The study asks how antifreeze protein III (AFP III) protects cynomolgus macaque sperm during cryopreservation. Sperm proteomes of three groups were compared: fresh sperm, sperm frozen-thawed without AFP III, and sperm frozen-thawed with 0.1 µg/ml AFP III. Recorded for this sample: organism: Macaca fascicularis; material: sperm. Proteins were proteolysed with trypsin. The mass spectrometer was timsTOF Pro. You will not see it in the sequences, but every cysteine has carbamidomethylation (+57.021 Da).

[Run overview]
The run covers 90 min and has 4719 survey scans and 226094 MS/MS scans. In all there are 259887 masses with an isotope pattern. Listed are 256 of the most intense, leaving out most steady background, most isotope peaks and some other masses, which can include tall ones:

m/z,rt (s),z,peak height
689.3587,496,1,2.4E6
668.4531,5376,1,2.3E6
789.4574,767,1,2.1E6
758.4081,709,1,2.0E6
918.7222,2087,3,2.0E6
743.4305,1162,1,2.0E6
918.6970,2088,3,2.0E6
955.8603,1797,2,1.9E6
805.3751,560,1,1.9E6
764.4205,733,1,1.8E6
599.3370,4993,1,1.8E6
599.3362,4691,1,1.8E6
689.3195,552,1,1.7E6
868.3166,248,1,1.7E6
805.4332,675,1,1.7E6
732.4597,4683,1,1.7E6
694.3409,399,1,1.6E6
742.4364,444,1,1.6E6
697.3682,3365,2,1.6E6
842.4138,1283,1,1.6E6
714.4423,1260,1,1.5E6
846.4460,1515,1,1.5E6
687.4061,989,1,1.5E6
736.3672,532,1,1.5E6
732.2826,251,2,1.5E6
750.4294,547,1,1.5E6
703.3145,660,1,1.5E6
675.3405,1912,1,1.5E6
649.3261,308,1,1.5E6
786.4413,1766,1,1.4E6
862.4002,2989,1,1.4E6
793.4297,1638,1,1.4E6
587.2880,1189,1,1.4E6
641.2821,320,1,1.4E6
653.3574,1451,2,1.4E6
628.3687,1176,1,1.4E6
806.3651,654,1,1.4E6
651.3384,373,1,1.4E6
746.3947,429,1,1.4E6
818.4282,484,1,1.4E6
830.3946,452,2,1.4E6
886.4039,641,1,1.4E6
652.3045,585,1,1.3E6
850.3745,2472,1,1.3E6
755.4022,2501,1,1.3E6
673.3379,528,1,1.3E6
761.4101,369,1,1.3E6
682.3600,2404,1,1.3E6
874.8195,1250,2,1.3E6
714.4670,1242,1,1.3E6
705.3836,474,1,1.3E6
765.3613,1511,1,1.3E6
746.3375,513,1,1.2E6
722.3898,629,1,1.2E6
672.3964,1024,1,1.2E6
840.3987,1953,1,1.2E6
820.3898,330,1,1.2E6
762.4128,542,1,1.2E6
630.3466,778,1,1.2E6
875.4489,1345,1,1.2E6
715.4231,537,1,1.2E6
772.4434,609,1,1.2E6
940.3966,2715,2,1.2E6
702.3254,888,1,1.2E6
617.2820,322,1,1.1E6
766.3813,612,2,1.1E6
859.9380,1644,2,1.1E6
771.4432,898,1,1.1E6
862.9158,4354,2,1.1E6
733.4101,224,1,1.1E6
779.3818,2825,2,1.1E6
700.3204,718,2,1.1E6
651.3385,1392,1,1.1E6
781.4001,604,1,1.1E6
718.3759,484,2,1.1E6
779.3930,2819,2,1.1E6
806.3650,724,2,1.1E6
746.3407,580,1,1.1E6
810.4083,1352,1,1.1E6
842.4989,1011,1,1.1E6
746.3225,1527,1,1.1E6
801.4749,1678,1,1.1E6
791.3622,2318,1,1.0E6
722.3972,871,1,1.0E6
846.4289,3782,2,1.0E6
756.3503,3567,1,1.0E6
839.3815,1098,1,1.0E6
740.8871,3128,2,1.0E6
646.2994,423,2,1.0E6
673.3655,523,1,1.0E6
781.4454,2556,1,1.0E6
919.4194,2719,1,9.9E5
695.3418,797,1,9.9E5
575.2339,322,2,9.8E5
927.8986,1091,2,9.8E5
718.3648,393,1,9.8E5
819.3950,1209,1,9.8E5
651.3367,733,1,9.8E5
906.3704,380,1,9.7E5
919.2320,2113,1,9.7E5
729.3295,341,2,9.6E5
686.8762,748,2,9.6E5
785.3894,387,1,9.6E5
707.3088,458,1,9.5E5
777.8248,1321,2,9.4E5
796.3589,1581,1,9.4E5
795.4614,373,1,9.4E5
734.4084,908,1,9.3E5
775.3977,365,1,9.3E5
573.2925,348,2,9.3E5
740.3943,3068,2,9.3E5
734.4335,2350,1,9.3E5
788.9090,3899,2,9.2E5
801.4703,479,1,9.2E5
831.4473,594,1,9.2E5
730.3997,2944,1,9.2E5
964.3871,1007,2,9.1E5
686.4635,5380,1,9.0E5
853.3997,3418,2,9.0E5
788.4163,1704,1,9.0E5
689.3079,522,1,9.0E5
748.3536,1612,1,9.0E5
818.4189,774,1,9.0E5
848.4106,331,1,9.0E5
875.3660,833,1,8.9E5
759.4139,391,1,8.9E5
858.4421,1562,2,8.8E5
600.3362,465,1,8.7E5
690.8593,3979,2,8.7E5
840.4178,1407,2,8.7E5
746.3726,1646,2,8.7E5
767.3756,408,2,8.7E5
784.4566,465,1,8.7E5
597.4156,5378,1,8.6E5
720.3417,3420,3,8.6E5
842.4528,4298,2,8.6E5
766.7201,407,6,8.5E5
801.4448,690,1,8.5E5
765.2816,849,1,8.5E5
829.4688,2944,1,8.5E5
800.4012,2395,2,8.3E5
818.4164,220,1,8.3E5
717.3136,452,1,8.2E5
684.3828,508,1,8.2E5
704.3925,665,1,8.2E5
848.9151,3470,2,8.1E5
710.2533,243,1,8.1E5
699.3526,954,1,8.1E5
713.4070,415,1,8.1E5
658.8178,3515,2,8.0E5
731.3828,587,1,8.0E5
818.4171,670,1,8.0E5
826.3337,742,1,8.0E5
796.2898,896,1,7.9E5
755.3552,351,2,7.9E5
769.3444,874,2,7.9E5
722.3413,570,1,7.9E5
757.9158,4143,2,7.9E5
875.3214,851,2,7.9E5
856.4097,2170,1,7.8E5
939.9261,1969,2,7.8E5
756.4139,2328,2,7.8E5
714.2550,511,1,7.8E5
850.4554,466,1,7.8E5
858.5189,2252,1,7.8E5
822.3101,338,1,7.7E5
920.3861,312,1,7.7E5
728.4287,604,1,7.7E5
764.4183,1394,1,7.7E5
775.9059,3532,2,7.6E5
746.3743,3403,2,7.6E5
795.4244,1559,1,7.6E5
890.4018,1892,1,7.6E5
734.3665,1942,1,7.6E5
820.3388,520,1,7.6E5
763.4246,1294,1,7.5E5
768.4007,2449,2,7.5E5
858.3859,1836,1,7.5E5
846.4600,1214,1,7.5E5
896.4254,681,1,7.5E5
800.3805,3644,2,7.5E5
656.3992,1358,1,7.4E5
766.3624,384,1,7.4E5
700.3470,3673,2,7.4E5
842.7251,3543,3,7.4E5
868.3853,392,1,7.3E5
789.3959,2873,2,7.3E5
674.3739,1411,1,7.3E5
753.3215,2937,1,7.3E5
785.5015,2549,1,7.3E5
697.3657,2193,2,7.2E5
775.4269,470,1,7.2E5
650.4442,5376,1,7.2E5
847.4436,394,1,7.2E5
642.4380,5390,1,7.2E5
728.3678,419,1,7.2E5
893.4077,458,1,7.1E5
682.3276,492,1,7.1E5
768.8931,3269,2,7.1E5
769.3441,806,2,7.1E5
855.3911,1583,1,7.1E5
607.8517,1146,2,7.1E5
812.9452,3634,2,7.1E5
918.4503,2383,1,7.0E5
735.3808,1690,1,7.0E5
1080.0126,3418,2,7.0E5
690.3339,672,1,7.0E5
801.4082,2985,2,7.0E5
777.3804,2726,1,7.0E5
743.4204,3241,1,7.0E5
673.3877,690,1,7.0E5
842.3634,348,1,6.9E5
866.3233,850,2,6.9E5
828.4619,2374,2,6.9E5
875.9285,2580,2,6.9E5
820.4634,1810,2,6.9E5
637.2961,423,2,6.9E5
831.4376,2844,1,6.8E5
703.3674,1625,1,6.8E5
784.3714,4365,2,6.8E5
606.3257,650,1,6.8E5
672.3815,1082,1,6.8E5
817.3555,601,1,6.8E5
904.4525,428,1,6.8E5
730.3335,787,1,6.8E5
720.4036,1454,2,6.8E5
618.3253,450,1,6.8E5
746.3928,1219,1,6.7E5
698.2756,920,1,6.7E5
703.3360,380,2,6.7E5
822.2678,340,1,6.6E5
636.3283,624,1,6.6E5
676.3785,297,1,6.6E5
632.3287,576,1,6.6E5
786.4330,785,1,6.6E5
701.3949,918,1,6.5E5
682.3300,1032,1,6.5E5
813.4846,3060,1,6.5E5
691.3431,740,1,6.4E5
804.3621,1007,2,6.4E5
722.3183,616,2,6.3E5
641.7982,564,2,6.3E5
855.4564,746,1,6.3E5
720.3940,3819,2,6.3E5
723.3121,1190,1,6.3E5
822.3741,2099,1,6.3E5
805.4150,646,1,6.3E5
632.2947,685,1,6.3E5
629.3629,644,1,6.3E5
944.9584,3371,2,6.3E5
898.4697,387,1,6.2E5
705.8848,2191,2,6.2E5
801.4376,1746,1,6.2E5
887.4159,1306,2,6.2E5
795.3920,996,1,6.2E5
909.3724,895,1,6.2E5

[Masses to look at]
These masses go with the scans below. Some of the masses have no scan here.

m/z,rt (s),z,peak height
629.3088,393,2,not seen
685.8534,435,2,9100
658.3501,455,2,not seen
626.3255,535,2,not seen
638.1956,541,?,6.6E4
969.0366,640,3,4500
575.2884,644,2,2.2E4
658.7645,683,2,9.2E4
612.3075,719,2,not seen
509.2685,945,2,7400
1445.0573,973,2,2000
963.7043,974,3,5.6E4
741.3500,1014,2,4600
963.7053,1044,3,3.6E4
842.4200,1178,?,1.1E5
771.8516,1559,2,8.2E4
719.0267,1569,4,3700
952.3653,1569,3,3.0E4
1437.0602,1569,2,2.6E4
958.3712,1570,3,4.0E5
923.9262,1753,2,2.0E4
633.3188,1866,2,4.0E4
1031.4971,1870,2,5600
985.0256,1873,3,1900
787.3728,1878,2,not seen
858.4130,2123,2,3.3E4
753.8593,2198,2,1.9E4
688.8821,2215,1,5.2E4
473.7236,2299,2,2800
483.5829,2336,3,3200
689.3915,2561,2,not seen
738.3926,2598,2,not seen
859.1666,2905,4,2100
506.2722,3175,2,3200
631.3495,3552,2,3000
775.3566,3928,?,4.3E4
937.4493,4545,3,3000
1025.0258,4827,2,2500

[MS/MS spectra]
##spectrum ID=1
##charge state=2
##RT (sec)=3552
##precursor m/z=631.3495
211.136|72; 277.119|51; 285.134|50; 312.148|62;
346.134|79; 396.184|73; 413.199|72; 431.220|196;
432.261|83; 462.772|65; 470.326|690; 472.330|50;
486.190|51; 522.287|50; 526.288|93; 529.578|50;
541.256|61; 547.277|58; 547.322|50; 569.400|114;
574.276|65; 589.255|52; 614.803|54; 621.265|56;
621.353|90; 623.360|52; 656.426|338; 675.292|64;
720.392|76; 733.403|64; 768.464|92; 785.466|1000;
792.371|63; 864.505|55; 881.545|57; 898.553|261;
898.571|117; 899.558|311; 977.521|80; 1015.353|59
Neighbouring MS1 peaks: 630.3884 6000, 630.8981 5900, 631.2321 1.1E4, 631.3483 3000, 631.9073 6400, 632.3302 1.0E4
Best match: ESFIESVPLLK
Match confidence: secure, 99%
Other possibilities: none in contention
Explained peaks: 785.466 y7, 470.326 y4, 656.426 y6, 898.553 y8, 569.400 y5, 346.134 b3-H2O, 413.199 internal-ESVP, 675.292 b6-H2O, 792.371 b7

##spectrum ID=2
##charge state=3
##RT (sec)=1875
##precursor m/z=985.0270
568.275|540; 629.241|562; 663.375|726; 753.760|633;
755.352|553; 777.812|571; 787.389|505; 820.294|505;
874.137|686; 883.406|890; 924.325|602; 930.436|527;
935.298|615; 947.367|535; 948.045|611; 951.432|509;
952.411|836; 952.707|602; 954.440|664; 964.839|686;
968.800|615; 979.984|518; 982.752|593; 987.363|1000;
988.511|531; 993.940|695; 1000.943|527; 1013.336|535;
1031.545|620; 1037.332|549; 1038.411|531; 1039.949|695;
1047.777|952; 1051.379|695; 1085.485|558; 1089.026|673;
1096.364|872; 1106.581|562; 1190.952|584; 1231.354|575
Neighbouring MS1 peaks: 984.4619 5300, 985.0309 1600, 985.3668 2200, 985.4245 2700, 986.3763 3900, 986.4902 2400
Best match: GKDTCEEDCPGS[Phospho]TMGYMAQSTQYEK
Match confidence: outside chance, 15%
Other possibilities: GKDTCEEDCPGSTMGY[Phospho]MAQSTQYEK - outside chance, 10%; GKDT[Phospho]CEEDCPGSTMGYMAQSTQYEK - outside chance, 10%; GKDTCEEDCPGST[Phospho]MGYMAQSTQYEK - outside chance, 10%
Positional isomers that this scan does not fully resolve.
Explained peaks (top candidate): 883.406 y7, 954.440 y8, 1085.485 y9, 755.352 y6

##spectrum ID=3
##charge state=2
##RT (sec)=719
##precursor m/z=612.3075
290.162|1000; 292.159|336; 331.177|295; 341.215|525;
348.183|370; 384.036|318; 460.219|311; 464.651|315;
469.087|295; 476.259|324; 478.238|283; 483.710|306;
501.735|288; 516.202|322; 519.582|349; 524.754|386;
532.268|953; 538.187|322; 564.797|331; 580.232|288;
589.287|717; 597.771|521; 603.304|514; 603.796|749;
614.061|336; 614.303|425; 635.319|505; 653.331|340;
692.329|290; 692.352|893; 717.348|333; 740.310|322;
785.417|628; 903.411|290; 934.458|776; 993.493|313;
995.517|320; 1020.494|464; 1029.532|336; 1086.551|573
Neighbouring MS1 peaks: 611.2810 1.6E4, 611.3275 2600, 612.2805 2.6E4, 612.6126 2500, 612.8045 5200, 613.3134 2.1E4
Best match: HGLMT[Dehydrated]LGPSGSGK
Match confidence: favoured, 65%
Other possibilities: none in contention
Explained peaks: 290.162 b3-H2O, 532.268 y6, 692.352 b7, 603.796 precursor-NH3++, 589.287 y7, 785.417 y9, 1086.551 y12, 603.304 precursor-H2O++, 635.319 b6, 1020.494 b11, 348.183 y4, 1029.532 y11, 501.735 b11-H2O++

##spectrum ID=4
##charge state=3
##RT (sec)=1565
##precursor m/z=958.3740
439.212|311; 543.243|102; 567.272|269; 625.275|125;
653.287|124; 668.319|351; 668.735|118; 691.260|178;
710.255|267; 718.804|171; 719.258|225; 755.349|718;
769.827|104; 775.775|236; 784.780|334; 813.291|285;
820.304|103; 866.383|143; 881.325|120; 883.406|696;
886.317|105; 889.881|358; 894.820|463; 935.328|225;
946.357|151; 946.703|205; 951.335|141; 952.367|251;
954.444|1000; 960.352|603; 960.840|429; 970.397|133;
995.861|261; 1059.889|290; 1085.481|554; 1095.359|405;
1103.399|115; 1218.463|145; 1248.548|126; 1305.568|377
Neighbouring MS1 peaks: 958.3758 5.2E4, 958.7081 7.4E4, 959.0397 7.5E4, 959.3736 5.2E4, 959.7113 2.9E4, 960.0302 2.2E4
Best match: GKDTCEEDCPGSTMGYMAQSTQYEK
Match confidence: secure, 99%
Other possibilities: none in contention
Explained peaks: 954.444 y8, 755.349 y6, 883.406 y7, 1085.481 y9, 894.820 b16++, 1095.359 b9, 1305.568 y11, 889.881 y16++, 668.319 y5, 784.780 b14++, 439.212 y3, 1059.889 b19++, 813.291 b15++, 567.272 y4, 710.255 b13-H2O++, 995.861 b18++, 952.367 precursor-H2O+++, 775.775 b14-H2O++, 719.258 b13++, 935.328 b8, 691.260 b6, 718.804 y12++, 866.383 y7-NH3, 951.335 b17-H2O++, 1248.548 y10, 653.287 y11++, 668.735 b12++, 1103.399 b20++, 886.317 b16-NH3++, 820.304 b7, 543.243 y9++

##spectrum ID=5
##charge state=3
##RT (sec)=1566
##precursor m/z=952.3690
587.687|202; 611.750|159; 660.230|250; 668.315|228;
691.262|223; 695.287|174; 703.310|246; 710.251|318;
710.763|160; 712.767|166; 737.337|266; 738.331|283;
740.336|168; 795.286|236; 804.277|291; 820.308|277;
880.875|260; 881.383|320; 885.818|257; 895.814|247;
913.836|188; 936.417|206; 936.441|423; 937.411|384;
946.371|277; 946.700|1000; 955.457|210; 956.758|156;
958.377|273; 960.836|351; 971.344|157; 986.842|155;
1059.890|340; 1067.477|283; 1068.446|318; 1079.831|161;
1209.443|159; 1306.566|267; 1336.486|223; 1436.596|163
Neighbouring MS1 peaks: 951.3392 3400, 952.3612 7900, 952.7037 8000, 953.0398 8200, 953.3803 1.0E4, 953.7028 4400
Best match: GKDTCEEDCPGSTMGYMAQS[Dehydrated]TQYEK
Match confidence: outside chance, 20%
Other possibilities: GKDTCEEDCPGST[Dehydrated]MGYMAQSTQYEK - outside chance, 5%; GKDTCEEDCPGS[Dehydrated]TMGYMAQSTQYEK - outside chance, 5%
Positional isomers that this scan does not fully resolve.
Explained peaks (top candidate): 946.700 precursor-NH3+++, 936.441 y8, 1059.890 b19++, 881.383 y16++ 13C, 710.251 b13-H2O++, 804.277 b15-H2O++, 1067.477 y9, 820.308 b7, 946.371 precursor-H2O+++, 737.337 y6, 880.875 y16++, 885.818 b16-H2O++, 660.230 b12-NH3++, 668.315 y5, 691.262 b6, 1336.486 b12, 710.763 b13-NH3++, 986.842 b18-H2O++

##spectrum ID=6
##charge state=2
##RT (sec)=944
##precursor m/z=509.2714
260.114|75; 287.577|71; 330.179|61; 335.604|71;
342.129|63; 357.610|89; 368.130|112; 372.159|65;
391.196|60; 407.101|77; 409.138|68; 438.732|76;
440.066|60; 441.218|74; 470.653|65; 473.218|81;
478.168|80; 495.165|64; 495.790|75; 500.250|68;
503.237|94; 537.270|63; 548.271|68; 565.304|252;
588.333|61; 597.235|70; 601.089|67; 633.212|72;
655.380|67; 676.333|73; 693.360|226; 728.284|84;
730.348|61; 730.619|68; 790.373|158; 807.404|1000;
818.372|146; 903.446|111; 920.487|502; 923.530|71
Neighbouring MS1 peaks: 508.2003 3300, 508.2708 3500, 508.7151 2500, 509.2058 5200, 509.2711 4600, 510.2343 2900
Best match: PLNQYQVR
Match confidence: secure, 99%
Other possibilities: none in contention
Explained peaks: 807.404 y6, 920.487 y7, 565.304 y4, 693.360 y5, 790.373 y6-NH3, 676.333 y5-NH3, 391.196 internal-YQV

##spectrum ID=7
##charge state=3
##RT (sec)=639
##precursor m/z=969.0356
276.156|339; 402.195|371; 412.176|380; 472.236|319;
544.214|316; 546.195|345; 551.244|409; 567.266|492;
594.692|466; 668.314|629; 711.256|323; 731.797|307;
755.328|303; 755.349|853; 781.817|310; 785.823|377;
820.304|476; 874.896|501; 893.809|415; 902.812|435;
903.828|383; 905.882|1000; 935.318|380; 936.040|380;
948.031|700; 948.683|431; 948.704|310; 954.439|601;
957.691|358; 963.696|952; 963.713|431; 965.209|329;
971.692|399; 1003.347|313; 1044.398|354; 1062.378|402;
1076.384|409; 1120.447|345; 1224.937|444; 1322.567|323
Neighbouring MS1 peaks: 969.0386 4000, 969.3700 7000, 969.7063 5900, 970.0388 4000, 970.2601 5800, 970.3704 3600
Against scan 4, the neutral mass is about 31.98 Da heavier. Shared peaks include that scan's b7, b8, y4, y5, y6 and y8. Moved by the same mass, divided by the ion's charge: that scan's y16++ to 905.882.
Best match: GKDTCEEDCPGSTM[Oxidation]GYM[Oxidation]AQSTQYEK
Match confidence: probable, 90%
Other possibilities: none in contention
Explained peaks: 905.882 y16++, 755.349 y6, 668.314 y5, 954.439 y8, 567.266 y4, 820.304 b7, 1224.937 b22-H2O++, 902.812 b16++, 893.809 b16-H2O++, 551.244 y9++, 935.318 b8, 402.195 b4, 276.156 y2, 544.214 b5-H2O, 1003.347 b18-NH3++

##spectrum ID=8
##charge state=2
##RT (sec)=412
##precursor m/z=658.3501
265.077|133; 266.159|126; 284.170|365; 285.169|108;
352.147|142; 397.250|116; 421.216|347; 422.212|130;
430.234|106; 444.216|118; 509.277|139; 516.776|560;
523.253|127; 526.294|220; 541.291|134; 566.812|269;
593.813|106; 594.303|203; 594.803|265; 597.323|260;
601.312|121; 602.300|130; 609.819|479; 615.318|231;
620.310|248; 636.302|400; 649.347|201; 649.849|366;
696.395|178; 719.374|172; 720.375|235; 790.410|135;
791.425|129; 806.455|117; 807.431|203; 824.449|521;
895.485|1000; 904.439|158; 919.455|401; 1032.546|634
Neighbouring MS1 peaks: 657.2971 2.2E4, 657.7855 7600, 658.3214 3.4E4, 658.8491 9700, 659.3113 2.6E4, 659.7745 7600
Best match: PSVHAQVAELHK
Match confidence: secure, 99%
Other possibilities: none in contention
Explained peaks: 895.485 y8, 1032.546 b10, 516.776 b10++, 824.449 y7, 609.819 y11++, 919.455 b9, 649.849 precursor-NH3++, 284.170 y2, 421.216 b4, 597.323 y5, 620.310 b6, 526.294 y4, 807.431 y7-NH3, 649.347 precursor-H2O++, 696.395 y6, 719.374 b7, 509.277 y4-NH3, 790.410 b8, 602.300 b6-H2O, 266.159 y2-H2O, 601.312 y11-NH3++, 806.455 y7-H2O, 397.250 y3

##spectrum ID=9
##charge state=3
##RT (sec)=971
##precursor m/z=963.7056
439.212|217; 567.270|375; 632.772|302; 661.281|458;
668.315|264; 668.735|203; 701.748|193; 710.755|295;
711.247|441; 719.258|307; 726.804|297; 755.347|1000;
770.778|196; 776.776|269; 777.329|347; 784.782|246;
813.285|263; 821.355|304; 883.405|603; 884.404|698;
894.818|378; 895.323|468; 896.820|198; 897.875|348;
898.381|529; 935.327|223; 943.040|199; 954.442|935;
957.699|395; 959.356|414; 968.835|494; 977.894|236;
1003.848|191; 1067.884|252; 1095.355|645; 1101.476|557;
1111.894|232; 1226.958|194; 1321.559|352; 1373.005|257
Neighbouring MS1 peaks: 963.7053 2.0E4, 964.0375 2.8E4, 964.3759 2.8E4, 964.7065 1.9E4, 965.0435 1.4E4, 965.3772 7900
Compared with scan 7, the neutral mass is about 15.99 Da lighter. Shared peaks include that scan's b8, y4, y5, y6 and y8. Moved by the same mass, divided by the ion's charge: that scan's b16++ to 894.818, y16++ to 897.875.
Best match: GKDTCEEDCPGSTMGYM[Oxidation]AQSTQYEK
Match confidence: secure, 99%
Other possibilities: none in contention
Explained peaks: 755.347 y6, 954.442 y8, 1095.355 b9, 883.405 y7, 1101.476 y9, 898.381 y16++ 13C, 895.323 b16++ 13C, 661.281 y11++, 957.699 precursor-H2O+++, 894.818 b16++, 567.270 y4, 1321.559 y11, 897.875 y16++, 777.329 y13++, 719.258 b13++, 632.772 y10++, 726.804 y12++, 668.315 y5, 813.285 b15++, 1067.884 b19++, 784.782 b14++, 977.894 y17++, 935.327 b8, 439.212 y3, 668.735 b12++, 1003.848 b18++

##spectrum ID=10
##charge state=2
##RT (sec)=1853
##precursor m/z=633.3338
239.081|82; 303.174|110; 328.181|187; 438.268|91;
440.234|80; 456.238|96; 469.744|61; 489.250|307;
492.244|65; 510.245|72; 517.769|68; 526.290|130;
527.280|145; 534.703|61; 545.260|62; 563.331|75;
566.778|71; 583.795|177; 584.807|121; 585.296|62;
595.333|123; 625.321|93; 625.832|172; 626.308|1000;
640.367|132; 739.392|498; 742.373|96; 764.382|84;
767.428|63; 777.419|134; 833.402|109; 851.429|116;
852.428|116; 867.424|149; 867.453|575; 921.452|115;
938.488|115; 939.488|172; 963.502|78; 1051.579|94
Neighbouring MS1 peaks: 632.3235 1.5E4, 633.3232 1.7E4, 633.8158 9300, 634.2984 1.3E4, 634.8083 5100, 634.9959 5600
Best match: VDLAQIHWQR
Match confidence: secure, 99%
Other possibilities: none in contention
Explained peaks: 626.308 y4, 867.453 y6, 739.392 y5, 489.250 y3, 328.181 b3, 583.795 y9++, 527.280 b5, 777.419 b7, 640.367 b6, 526.290 y8++, 921.452 y7-NH3, 938.488 y7, 303.174 y2, 1051.579 y8, 963.502 b8, 510.245 b5-NH3, 517.769 y8-NH3++, 469.744 y7++

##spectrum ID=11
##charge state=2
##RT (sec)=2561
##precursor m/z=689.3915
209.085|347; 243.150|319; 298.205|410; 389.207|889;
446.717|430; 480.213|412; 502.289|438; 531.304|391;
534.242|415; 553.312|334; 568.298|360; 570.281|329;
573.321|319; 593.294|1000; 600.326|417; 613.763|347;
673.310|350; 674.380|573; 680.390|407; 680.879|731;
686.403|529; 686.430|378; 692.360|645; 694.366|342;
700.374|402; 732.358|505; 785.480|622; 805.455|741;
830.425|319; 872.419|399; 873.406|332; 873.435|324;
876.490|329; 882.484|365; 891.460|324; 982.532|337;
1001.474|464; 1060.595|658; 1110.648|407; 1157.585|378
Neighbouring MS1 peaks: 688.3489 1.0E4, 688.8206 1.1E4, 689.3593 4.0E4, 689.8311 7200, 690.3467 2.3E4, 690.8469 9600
Best match: QAS[Dehydrated]PNIVIALAGNK
Match confidence: favoured, 80%
Other possibilities: none in contention
Explained peaks: 593.294 b6, 389.207 y4, 805.455 b8, 680.879 precursor-NH3++, 1060.595 b11, 692.360 b7, 785.480 y8, 686.403 y7, 502.289 y5, 480.213 b5, 680.390 precursor-H2O++, 876.490 b9, 573.321 y6

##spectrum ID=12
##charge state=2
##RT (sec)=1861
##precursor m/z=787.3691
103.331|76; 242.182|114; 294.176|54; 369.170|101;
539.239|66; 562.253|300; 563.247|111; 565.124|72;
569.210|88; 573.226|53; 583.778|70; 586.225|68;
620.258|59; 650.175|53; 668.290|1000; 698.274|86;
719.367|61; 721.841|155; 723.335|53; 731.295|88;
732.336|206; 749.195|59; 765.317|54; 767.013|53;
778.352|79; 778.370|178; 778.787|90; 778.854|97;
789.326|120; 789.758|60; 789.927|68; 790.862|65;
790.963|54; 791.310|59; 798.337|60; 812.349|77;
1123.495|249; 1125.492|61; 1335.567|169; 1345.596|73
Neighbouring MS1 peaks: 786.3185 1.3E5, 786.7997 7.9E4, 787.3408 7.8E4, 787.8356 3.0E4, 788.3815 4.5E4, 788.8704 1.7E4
Best match: HMESTPFWSIKPN
Match confidence: uncertain, 45%
Other possibilities: none in contention
Explained peaks: 778.370 precursor-H2O++, 778.854 precursor-NH3++, 812.349 b7-H2O, 586.225 b5

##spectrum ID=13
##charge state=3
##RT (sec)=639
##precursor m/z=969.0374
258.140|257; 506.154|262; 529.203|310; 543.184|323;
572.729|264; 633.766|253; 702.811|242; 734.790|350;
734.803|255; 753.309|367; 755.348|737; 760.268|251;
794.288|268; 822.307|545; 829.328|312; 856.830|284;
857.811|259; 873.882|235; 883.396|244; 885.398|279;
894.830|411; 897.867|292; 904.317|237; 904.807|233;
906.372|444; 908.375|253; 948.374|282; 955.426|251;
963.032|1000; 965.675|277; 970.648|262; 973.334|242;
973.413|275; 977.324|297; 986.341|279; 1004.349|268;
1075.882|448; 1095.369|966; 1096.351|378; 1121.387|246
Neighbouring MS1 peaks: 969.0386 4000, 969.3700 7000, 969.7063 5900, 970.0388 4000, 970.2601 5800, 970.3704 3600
Relative to scan 9, this peptide measures about 16.00 Da heavier. The peaks in common include that scan's b9 and y6. Moved by the same mass, divided by the ion's charge: scan 9's b19++ to 1075.882, y12++ to 734.803.
Best match: GKDTCEEDCPGSTM[Oxidation]GYM[Oxidation]AQSTQYEK
Match confidence: uncertain, 60%
Other possibilities: none in contention
Explained peaks: 963.032 precursor-H2O+++, 1095.369 b9, 755.348 y6, 1075.882 b19++, 506.154 internal-DTCE, 258.140 y2-H2O, 734.803 y12++, 702.811 y12-CH4SO++

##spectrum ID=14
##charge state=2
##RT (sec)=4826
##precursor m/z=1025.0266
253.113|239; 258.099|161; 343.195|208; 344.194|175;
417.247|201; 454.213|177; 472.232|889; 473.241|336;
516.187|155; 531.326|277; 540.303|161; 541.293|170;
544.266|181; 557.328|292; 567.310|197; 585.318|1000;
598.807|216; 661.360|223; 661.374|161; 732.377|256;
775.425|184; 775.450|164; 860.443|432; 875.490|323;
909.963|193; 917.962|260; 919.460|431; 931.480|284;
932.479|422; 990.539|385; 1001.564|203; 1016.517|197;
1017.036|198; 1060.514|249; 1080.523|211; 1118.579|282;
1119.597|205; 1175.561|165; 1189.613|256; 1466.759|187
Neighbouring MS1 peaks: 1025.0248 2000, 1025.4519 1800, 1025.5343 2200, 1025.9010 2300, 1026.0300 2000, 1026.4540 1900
Best match: TLQEIFQAENTIMLLER
Match confidence: secure, 99%
Other possibilities: none in contention
Explained peaks: 585.318 b5, 472.232 b4, 860.443 b7, 875.490 y7, 557.328 a5, 931.480 b8, 1118.579 y9, 917.962 y15++, 732.377 b6, 1189.613 y10, 1060.514 b9, 343.195 b3, 417.247 y3, 567.310 b5-H2O, 1016.517 precursor-NH3++, 661.374 y5

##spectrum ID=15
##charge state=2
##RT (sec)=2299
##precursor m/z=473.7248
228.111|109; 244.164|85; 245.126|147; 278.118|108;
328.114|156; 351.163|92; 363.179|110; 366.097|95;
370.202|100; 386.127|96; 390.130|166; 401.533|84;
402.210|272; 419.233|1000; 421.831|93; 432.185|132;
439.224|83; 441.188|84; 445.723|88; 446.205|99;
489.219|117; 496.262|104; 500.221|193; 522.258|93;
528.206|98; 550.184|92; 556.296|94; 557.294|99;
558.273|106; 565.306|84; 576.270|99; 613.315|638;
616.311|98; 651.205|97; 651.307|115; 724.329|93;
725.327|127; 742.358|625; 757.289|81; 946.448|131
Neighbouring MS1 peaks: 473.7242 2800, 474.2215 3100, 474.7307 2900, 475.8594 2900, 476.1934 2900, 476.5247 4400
Best match: GFEGHPFR
Match confidence: secure, 98%
Other possibilities: none in contention
Explained peaks: 419.233 y3, 613.315 y5, 742.358 y6, 402.210 y3-NH3, 946.448 precursor, 725.327 y6-NH3, 556.296 y4

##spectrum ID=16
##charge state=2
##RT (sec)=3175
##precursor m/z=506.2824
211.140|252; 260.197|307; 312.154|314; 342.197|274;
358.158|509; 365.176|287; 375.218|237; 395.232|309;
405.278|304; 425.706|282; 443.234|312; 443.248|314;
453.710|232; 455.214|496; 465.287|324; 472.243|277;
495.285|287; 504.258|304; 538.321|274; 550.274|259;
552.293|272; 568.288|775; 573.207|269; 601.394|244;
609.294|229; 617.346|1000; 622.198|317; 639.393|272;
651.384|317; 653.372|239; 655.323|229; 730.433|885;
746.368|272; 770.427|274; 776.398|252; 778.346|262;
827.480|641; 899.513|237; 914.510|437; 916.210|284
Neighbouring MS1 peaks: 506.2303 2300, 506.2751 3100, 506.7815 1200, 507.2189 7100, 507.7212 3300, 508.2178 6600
Best match: PSPLIEDLK
Match confidence: secure, 99%
Other possibilities: none in contention
Explained peaks: 617.346 y5, 730.433 y6, 827.480 y7, 358.158 internal-IED, 914.510 y8, 395.232 b4, 260.197 y2, 504.258 y4, 375.218 y3

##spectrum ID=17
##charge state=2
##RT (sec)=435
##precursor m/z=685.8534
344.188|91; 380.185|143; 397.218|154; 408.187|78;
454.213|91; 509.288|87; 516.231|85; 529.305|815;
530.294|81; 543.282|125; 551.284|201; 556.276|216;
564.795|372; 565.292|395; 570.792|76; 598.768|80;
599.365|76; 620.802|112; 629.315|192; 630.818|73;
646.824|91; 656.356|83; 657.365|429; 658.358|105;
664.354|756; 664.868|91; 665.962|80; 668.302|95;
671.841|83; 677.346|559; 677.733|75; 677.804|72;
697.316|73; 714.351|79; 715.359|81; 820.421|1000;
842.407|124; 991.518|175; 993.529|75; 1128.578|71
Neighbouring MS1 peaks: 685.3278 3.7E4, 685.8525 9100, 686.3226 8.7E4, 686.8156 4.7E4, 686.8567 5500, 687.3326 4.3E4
Best match: LEHK[Carbamyl]YQPASVR
Match confidence: probable, 90%
Other possibilities: none in contention
Explained peaks: 820.421 y7, 529.305 y5, 677.346 precursor-NH3++, 657.365 y6, 565.292 y9++ 13C, 564.795 y9++, 556.276 y9-NH3++, 551.284 b4, 629.315 y10++, 991.518 y8, 380.185 b3, 842.407 b6, 620.802 y10-NH3++, 344.188 y3-NH3, 714.351 b5, 697.316 b5-NH3, 1128.578 y9

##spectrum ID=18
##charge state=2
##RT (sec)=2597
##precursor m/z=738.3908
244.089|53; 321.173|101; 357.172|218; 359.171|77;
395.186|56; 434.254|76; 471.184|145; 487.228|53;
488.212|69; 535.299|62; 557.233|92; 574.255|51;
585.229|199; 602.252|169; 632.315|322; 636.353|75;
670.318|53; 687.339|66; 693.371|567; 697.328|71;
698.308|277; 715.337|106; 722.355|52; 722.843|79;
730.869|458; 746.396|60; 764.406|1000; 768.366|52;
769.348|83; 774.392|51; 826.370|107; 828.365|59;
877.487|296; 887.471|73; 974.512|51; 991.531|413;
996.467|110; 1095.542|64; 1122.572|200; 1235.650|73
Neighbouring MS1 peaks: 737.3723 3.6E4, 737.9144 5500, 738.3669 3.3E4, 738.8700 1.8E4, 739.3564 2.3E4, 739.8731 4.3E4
Best match: VLPAVGIGCVAYEK
Match confidence: probable, 90%
Other possibilities: none in contention
Explained peaks: 632.315 y12++, 996.467 y9, 826.370 y7, 769.348 y6, 1095.542 y10

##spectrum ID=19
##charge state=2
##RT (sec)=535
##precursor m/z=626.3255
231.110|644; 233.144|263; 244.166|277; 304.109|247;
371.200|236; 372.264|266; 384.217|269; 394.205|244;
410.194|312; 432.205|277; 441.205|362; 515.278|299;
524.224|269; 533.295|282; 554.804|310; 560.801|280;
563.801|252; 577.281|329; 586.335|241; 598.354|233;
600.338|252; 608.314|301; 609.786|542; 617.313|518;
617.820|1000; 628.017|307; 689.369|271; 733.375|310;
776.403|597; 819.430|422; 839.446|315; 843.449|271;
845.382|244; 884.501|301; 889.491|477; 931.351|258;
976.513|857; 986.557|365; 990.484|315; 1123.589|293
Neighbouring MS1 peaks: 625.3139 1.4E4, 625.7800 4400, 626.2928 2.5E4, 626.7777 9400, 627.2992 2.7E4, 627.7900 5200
Best match: QFSISESTKPK
Match confidence: secure, 99%
Other possibilities: none in contention
Explained peaks: 617.820 precursor-NH3++, 976.513 y9, 776.403 y7, 617.313 precursor-H2O++, 889.491 y8, 990.484 b9-H2O, 1123.589 y10, 244.166 y2, 689.369 y6, 372.264 y3, 304.109 internal-SES

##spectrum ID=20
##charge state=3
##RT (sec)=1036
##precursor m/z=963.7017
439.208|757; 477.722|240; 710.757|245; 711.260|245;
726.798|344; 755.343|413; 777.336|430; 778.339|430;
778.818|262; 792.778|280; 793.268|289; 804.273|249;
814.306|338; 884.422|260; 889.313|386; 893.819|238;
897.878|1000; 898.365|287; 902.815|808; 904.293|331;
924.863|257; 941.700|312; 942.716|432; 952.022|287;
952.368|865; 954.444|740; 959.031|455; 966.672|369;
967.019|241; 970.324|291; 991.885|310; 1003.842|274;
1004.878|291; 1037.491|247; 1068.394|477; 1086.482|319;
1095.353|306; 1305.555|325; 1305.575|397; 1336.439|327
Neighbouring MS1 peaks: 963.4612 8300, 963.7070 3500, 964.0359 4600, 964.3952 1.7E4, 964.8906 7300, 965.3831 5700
Same precursor as scan 9. A modification may sit on another residue here, which would move the fragments between the two sites. The peaks in common include scan 9's b9, b18++, y3, y6, y8, y12++, y13++ and y16++.
Best match: GKDTCEEDCPGSTM[Oxidation]GYMAQSTQYEK
Match confidence: probable, 90%
Other possibilities: none in contention
Explained peaks: 897.878 y16++, 902.815 b16++, 439.208 y3, 954.444 y8, 777.336 y13++, 755.343 y6, 1305.575 y11, 726.798 y12++, 1336.439 b12, 1095.353 b9, 792.778 b14++, 1003.842 b18++, 710.757 b13-NH3++, 711.260 b13-NH3++ 13C, 477.722 y8++, 893.819 b16-H2O++

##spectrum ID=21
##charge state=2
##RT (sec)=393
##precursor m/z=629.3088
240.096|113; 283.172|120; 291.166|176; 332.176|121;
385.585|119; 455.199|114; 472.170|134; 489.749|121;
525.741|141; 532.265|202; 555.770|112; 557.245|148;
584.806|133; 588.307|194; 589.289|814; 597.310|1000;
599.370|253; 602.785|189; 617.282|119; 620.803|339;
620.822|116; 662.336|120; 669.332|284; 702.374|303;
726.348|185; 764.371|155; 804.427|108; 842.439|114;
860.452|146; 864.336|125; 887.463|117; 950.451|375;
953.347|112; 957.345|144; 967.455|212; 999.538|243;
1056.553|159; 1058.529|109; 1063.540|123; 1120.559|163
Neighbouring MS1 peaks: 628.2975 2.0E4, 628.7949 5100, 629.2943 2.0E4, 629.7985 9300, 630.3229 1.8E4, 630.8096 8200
Best match: HGLM[Oxidation]TLGPSGSGK
Match confidence: secure, 99%
Other possibilities: none in contention
Explained peaks: 597.310 precursor-CH4SO++, 589.289 y7, 950.451 y10, 620.803 precursor-NH3++, 702.374 y8, 669.332 b6, 999.538 y11-CH4SO, 967.455 b10, 532.265 y6, 726.348 b7, 291.166 y3, 1120.559 y12, 1056.553 y12-CH4SO, 1063.540 y11, 455.199 b4

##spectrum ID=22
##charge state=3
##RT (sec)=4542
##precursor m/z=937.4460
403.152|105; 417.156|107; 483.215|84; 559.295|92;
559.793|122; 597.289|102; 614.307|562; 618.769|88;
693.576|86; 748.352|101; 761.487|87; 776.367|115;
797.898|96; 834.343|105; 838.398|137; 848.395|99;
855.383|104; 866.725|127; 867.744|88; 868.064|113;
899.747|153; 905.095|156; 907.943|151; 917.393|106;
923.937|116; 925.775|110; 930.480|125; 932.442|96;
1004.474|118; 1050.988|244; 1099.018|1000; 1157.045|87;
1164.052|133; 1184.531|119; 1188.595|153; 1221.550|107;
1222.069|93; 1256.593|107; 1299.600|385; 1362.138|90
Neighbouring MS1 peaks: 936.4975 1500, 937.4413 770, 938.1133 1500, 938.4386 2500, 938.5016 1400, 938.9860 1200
Best match: VISADQPCVDVFYQALTYVQSNHR
Match confidence: uncertain, 60%
Other possibilities: none in contention
Explained peaks: 1099.018 y18++, 614.307 b6, 1299.600 y22++, 1188.595 y10, 866.725 y22+++, 559.793 y9++ 13C, 1184.531 b11, 1004.474 y8, 597.289 b6-NH3, 559.295 y9++

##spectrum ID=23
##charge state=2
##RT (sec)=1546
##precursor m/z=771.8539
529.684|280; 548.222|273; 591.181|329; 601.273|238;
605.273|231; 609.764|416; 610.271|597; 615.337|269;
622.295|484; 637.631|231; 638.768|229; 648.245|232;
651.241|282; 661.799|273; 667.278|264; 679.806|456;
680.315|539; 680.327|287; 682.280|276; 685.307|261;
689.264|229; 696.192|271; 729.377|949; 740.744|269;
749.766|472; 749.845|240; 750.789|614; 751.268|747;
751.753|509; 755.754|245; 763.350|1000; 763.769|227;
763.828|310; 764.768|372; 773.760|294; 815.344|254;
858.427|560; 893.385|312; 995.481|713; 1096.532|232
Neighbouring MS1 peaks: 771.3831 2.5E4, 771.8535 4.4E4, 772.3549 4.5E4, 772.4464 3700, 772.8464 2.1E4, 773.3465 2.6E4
Best match: SPDFTHENPLETR
Match confidence: secure, 99%
Other possibilities: none in contention
Explained peaks: 763.350 precursor-NH3++, 729.377 y6, 995.481 y8, 858.427 y7, 622.295 y10++, 679.806 y11++, 548.222 b5, 615.337 y5, 667.278 b6-H2O, 685.307 b6, 1096.532 y9

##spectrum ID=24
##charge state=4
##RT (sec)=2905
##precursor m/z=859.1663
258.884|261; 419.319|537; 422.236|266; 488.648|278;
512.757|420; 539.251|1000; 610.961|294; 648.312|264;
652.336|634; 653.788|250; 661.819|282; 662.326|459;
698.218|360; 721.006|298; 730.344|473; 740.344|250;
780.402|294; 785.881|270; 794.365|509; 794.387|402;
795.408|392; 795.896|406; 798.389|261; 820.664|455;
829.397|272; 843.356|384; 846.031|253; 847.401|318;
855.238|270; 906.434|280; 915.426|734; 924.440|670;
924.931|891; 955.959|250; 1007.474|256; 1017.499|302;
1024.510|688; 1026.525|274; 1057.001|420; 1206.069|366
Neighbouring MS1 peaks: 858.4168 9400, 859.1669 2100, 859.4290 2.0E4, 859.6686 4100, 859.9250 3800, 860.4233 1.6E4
Best match: QASTPTSVPHTPQGSIQEPPAPSNPFQLPTQGH
Match confidence: uncertain, 60%
Other possibilities: none in contention
Explained peaks: 539.251 y5, 915.426 b18-NH3++, 1024.510 y9, 652.336 y6, 730.344 b15-NH3++, 512.757 y9++, 794.387 y15++, 1206.069 y23-NH3++, 780.402 y7, 661.819 y12++, 785.881 y15-NH3++, 1007.474 y9-NH3

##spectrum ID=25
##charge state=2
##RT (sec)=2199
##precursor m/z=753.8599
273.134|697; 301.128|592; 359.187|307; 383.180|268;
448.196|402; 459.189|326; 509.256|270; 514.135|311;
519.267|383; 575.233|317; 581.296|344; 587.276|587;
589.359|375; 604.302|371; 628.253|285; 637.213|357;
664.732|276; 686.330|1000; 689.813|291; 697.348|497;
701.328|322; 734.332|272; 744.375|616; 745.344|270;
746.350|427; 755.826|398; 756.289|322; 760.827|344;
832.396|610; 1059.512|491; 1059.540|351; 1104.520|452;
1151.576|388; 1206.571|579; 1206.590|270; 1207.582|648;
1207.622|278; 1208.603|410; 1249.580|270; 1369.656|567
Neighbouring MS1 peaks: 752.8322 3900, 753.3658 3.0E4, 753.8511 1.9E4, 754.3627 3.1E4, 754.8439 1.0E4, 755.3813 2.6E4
Best match: HYFVQNHFTSAR
Match confidence: favoured, 75%
Other possibilities: none in contention
Explained peaks: 273.134 a2, 832.396 y7, 301.128 b2, 1369.656 y11, 448.196 b3, 1059.540 y9, 581.296 y5, 701.328 y6-NH3, 745.344 precursor-NH3++, 1206.590 y10

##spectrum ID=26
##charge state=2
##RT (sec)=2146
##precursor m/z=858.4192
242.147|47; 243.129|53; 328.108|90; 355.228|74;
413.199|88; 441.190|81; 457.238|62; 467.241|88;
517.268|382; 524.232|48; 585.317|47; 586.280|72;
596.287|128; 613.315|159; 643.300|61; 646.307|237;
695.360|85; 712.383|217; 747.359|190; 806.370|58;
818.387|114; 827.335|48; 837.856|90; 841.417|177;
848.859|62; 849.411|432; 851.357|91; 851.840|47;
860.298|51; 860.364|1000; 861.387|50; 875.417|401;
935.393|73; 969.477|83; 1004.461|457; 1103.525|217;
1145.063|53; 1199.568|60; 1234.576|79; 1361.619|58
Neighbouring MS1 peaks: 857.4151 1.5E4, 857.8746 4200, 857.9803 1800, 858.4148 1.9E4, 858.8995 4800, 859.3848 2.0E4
Best match: QLLEEVEGATEPTGSR
Match confidence: secure, 99%
Other possibilities: none in contention
Explained peaks: 1004.461 y10, 849.411 precursor-H2O++, 875.417 y9, 517.268 y5, 646.307 y6, 1103.525 y11, 712.383 b6, 747.359 y7, 841.417 b7, 613.315 b5, 596.287 b5-NH3, 818.387 y8, 467.241 b4-NH3, 695.360 b6-NH3, 969.477 b9, 355.228 b3, 1199.568 b11, 1361.619 y13, 585.317 a5, 242.147 b2

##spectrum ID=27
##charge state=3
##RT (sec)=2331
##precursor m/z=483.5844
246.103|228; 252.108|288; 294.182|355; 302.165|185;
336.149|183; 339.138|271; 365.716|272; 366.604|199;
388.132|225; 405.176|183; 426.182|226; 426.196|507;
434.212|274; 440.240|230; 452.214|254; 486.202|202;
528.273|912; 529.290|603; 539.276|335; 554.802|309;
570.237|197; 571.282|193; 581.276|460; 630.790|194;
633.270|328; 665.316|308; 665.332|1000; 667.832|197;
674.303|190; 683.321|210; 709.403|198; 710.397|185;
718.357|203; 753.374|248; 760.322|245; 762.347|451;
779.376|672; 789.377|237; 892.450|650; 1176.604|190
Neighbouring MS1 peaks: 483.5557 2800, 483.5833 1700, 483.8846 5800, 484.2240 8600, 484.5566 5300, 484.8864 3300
Best match: PSASTLLNHSFFK
Match confidence: probable, 90%
Other possibilities: none in contention
Explained peaks: 665.332 y5, 528.273 y4, 779.376 y6, 892.450 y7, 426.196 b5-H2O, 762.347 y6-NH3, 294.182 y2, 539.276 b6-H2O, 252.108 internal-NH, 339.138 internal-NHS, 246.103 internal-SAS, 486.202 internal-NHSF, 667.832 y12-NH3++, 1176.604 y10-NH3, 302.165 internal-STL

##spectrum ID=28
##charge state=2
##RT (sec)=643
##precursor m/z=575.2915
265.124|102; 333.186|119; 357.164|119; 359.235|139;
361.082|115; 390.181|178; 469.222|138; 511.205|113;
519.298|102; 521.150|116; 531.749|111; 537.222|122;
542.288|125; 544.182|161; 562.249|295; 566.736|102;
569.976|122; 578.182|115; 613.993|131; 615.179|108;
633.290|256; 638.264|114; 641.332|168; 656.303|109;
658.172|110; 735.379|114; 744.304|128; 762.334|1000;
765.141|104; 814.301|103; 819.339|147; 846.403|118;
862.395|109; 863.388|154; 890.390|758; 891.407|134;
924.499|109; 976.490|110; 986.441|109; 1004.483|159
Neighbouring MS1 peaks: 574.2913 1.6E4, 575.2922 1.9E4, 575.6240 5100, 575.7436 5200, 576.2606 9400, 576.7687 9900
Best match: not identified

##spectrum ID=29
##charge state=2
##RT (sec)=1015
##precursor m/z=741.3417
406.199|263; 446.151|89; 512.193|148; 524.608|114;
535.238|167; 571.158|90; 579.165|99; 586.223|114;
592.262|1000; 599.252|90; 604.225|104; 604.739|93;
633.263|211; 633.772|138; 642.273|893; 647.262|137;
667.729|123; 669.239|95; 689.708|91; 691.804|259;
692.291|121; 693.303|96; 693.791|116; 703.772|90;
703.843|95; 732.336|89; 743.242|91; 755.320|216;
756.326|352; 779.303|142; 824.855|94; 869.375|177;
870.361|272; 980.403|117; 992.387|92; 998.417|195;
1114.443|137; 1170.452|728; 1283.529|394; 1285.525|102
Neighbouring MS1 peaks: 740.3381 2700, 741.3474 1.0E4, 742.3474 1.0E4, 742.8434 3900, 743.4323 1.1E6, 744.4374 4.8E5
Best match: VVIGDENYGEGSSR
Match confidence: secure, 99%
Other possibilities: none in contention
Explained peaks: 592.262 y6, 642.273 y12++, 1170.452 y11, 1283.529 y12, 406.199 y4, 691.804 y13++, 755.320 y7, 633.263 y12-H2O++, 998.417 y9, 869.375 y8, 535.238 y5, 980.403 y9-H2O, 732.336 precursor-H2O++

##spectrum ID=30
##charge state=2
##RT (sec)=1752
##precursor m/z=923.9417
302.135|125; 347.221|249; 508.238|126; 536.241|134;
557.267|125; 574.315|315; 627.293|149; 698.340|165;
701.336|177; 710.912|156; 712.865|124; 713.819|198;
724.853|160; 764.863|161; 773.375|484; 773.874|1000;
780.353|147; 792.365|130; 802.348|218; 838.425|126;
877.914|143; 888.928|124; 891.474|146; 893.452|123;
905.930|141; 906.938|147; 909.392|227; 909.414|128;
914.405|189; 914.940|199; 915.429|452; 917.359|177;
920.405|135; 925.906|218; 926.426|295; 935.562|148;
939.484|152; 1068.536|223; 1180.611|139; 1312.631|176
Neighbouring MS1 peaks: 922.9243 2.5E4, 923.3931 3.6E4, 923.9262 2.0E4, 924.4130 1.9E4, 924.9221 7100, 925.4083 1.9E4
Best match: ATEPHMLETYTPEVTK
Match confidence: uncertain, 50%
Other possibilities: none in contention
Explained peaks: 773.375 y13++, 915.429 precursor-NH3++, 914.940 precursor-H2O++, 764.863 y13-NH3++, 724.853 y12++, 1180.611 y10, 536.241 b5, 909.414 b8, 302.135 b3

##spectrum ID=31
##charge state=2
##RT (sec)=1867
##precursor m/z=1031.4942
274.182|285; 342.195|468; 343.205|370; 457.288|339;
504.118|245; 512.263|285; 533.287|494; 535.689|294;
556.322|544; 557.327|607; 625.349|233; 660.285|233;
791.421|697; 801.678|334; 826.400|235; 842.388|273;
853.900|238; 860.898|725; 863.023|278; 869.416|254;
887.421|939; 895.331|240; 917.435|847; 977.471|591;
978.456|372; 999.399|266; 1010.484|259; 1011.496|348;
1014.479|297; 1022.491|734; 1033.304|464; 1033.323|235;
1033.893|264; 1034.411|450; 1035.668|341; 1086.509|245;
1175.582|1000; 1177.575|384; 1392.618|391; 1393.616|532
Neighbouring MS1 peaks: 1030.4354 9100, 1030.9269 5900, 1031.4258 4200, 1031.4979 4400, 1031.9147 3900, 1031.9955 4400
Best match: EVILTNGCPTGESK[Carbamyl]CVVR
Match confidence: outside chance, 30%
Other possibilities: none in contention
Explained peaks: 1175.582 y10, 887.421 b8, 917.435 y16++, 1022.491 precursor-H2O++, 860.898 y15++, 791.421 y6, 977.471 y8, 556.322 b5, 1393.616 y12 13C, 533.287 y4, 342.195 b3, 1392.618 y12, 274.182 y2, 869.416 b8-H2O

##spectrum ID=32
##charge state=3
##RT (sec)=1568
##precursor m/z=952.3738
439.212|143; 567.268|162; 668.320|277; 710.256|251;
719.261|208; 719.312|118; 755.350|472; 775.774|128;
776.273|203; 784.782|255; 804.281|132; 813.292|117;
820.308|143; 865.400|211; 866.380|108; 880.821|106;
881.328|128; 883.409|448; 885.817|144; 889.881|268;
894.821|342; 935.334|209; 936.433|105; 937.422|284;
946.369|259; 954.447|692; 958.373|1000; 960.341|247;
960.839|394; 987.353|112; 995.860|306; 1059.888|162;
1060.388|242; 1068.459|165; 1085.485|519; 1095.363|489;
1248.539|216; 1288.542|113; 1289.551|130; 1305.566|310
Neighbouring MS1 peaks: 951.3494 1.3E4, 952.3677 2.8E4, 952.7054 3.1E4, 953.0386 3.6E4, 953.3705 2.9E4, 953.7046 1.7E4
Relative to scan 4, the neutral mass is about 18.00 Da lighter. Shared peaks include that scan's y4, y5, y6, y7, y8, y9, y10 and y11. Moved by the same mass, divided by the ion's charge: scan 4's b13++ to 710.256, b14++ to 775.774, b15++ to 804.281, b16++ to 885.817.
Best match: GKDTCEEDCPGST[Dehydrated]MGYMAQSTQYEK
Match confidence: uncertain, 50%
Other possibilities: GKDTCEEDCPGS[Dehydrated]TMGYMAQSTQYEK - outside chance, 35%
Positional isomers that this scan does not fully resolve.
Explained peaks (top candidate): 954.447 y8, 1085.485 y9, 1095.363 b9, 755.350 y6, 883.409 y7, 1305.566 y11, 937.422 y8-NH3, 668.320 y5, 946.369 precursor-H2O+++, 710.256 b13++, 1248.539 y10, 865.400 y7-H2O, 935.334 b8, 776.273 b14++ 13C, 1068.459 y9-NH3, 567.268 y4, 885.817 b16++, 820.308 b7, 439.212 y3, 804.281 b15++, 1289.551 y11-NH3 13C, 775.774 b14++, 1288.542 y11-NH3, 866.380 y7-NH3, 936.433 y8-H2O

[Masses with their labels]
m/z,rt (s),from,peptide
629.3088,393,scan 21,HGLM[Oxidation]TLGPSGSGK
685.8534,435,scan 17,LEHK[Carbamyl]YQPASVR
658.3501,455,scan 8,PSVHAQVAELHK
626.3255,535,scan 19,QFSISESTKPK
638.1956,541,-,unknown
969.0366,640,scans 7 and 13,GKDTCEEDCPGSTM[Oxidation]GYM[Oxidation]AQSTQYEK
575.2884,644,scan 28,unknown
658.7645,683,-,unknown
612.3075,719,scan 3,HGLMT[Dehydrated]LGPSGSGK (uncertain)
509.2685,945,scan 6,PLNQYQVR
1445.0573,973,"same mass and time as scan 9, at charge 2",GKDTCEEDCPGSTMGYM[Oxidation]AQSTQYEK
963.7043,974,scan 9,GKDTCEEDCPGSTMGYM[Oxidation]AQSTQYEK
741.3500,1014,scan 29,VVIGDENYGEGSSR
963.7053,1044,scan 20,GKDTCEEDCPGSTM[Oxidation]GYMAQSTQYEK
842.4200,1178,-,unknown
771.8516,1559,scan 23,SPDFTHENPLETR
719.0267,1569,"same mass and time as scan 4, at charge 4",GKDTCEEDCPGSTMGYMAQSTQYEK
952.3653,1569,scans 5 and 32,GKDTCEEDCPGST[Dehydrated]MGYMAQSTQYEK (site uncertain)
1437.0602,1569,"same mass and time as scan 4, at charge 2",GKDTCEEDCPGSTMGYMAQSTQYEK
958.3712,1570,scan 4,GKDTCEEDCPGSTMGYMAQSTQYEK
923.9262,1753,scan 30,ATEPHMLETYTPEVTK (uncertain)
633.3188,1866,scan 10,VDLAQIHWQR
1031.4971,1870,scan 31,EVILTNGCPTGESK[Carbamyl]CVVR (only a guess)
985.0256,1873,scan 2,GKDTCEEDCPGS[Phospho]TMGYMAQSTQYEK (only a guess)
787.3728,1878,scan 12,HMESTPFWSIKPN (only a guess)
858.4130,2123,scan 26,QLLEEVEGATEPTGSR
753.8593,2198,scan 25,HYFVQNHFTSAR (uncertain)
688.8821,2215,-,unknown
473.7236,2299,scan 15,GFEGHPFR
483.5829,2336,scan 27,PSASTLLNHSFFK
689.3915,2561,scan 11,QAS[Dehydrated]PNIVIALAGNK (uncertain)
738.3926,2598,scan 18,VLPAVGIGCVAYEK
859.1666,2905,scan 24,QASTPTSVPHTPQGSIQEPPAPSNPFQLPTQGH (uncertain)
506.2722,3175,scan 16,PSPLIEDLK
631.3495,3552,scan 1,ESFIESVPLLK
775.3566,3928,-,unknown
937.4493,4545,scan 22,VISADQPCVDVFYQALTYVQSNHR (uncertain)
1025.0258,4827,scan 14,TLQEIFQAENTIMLLER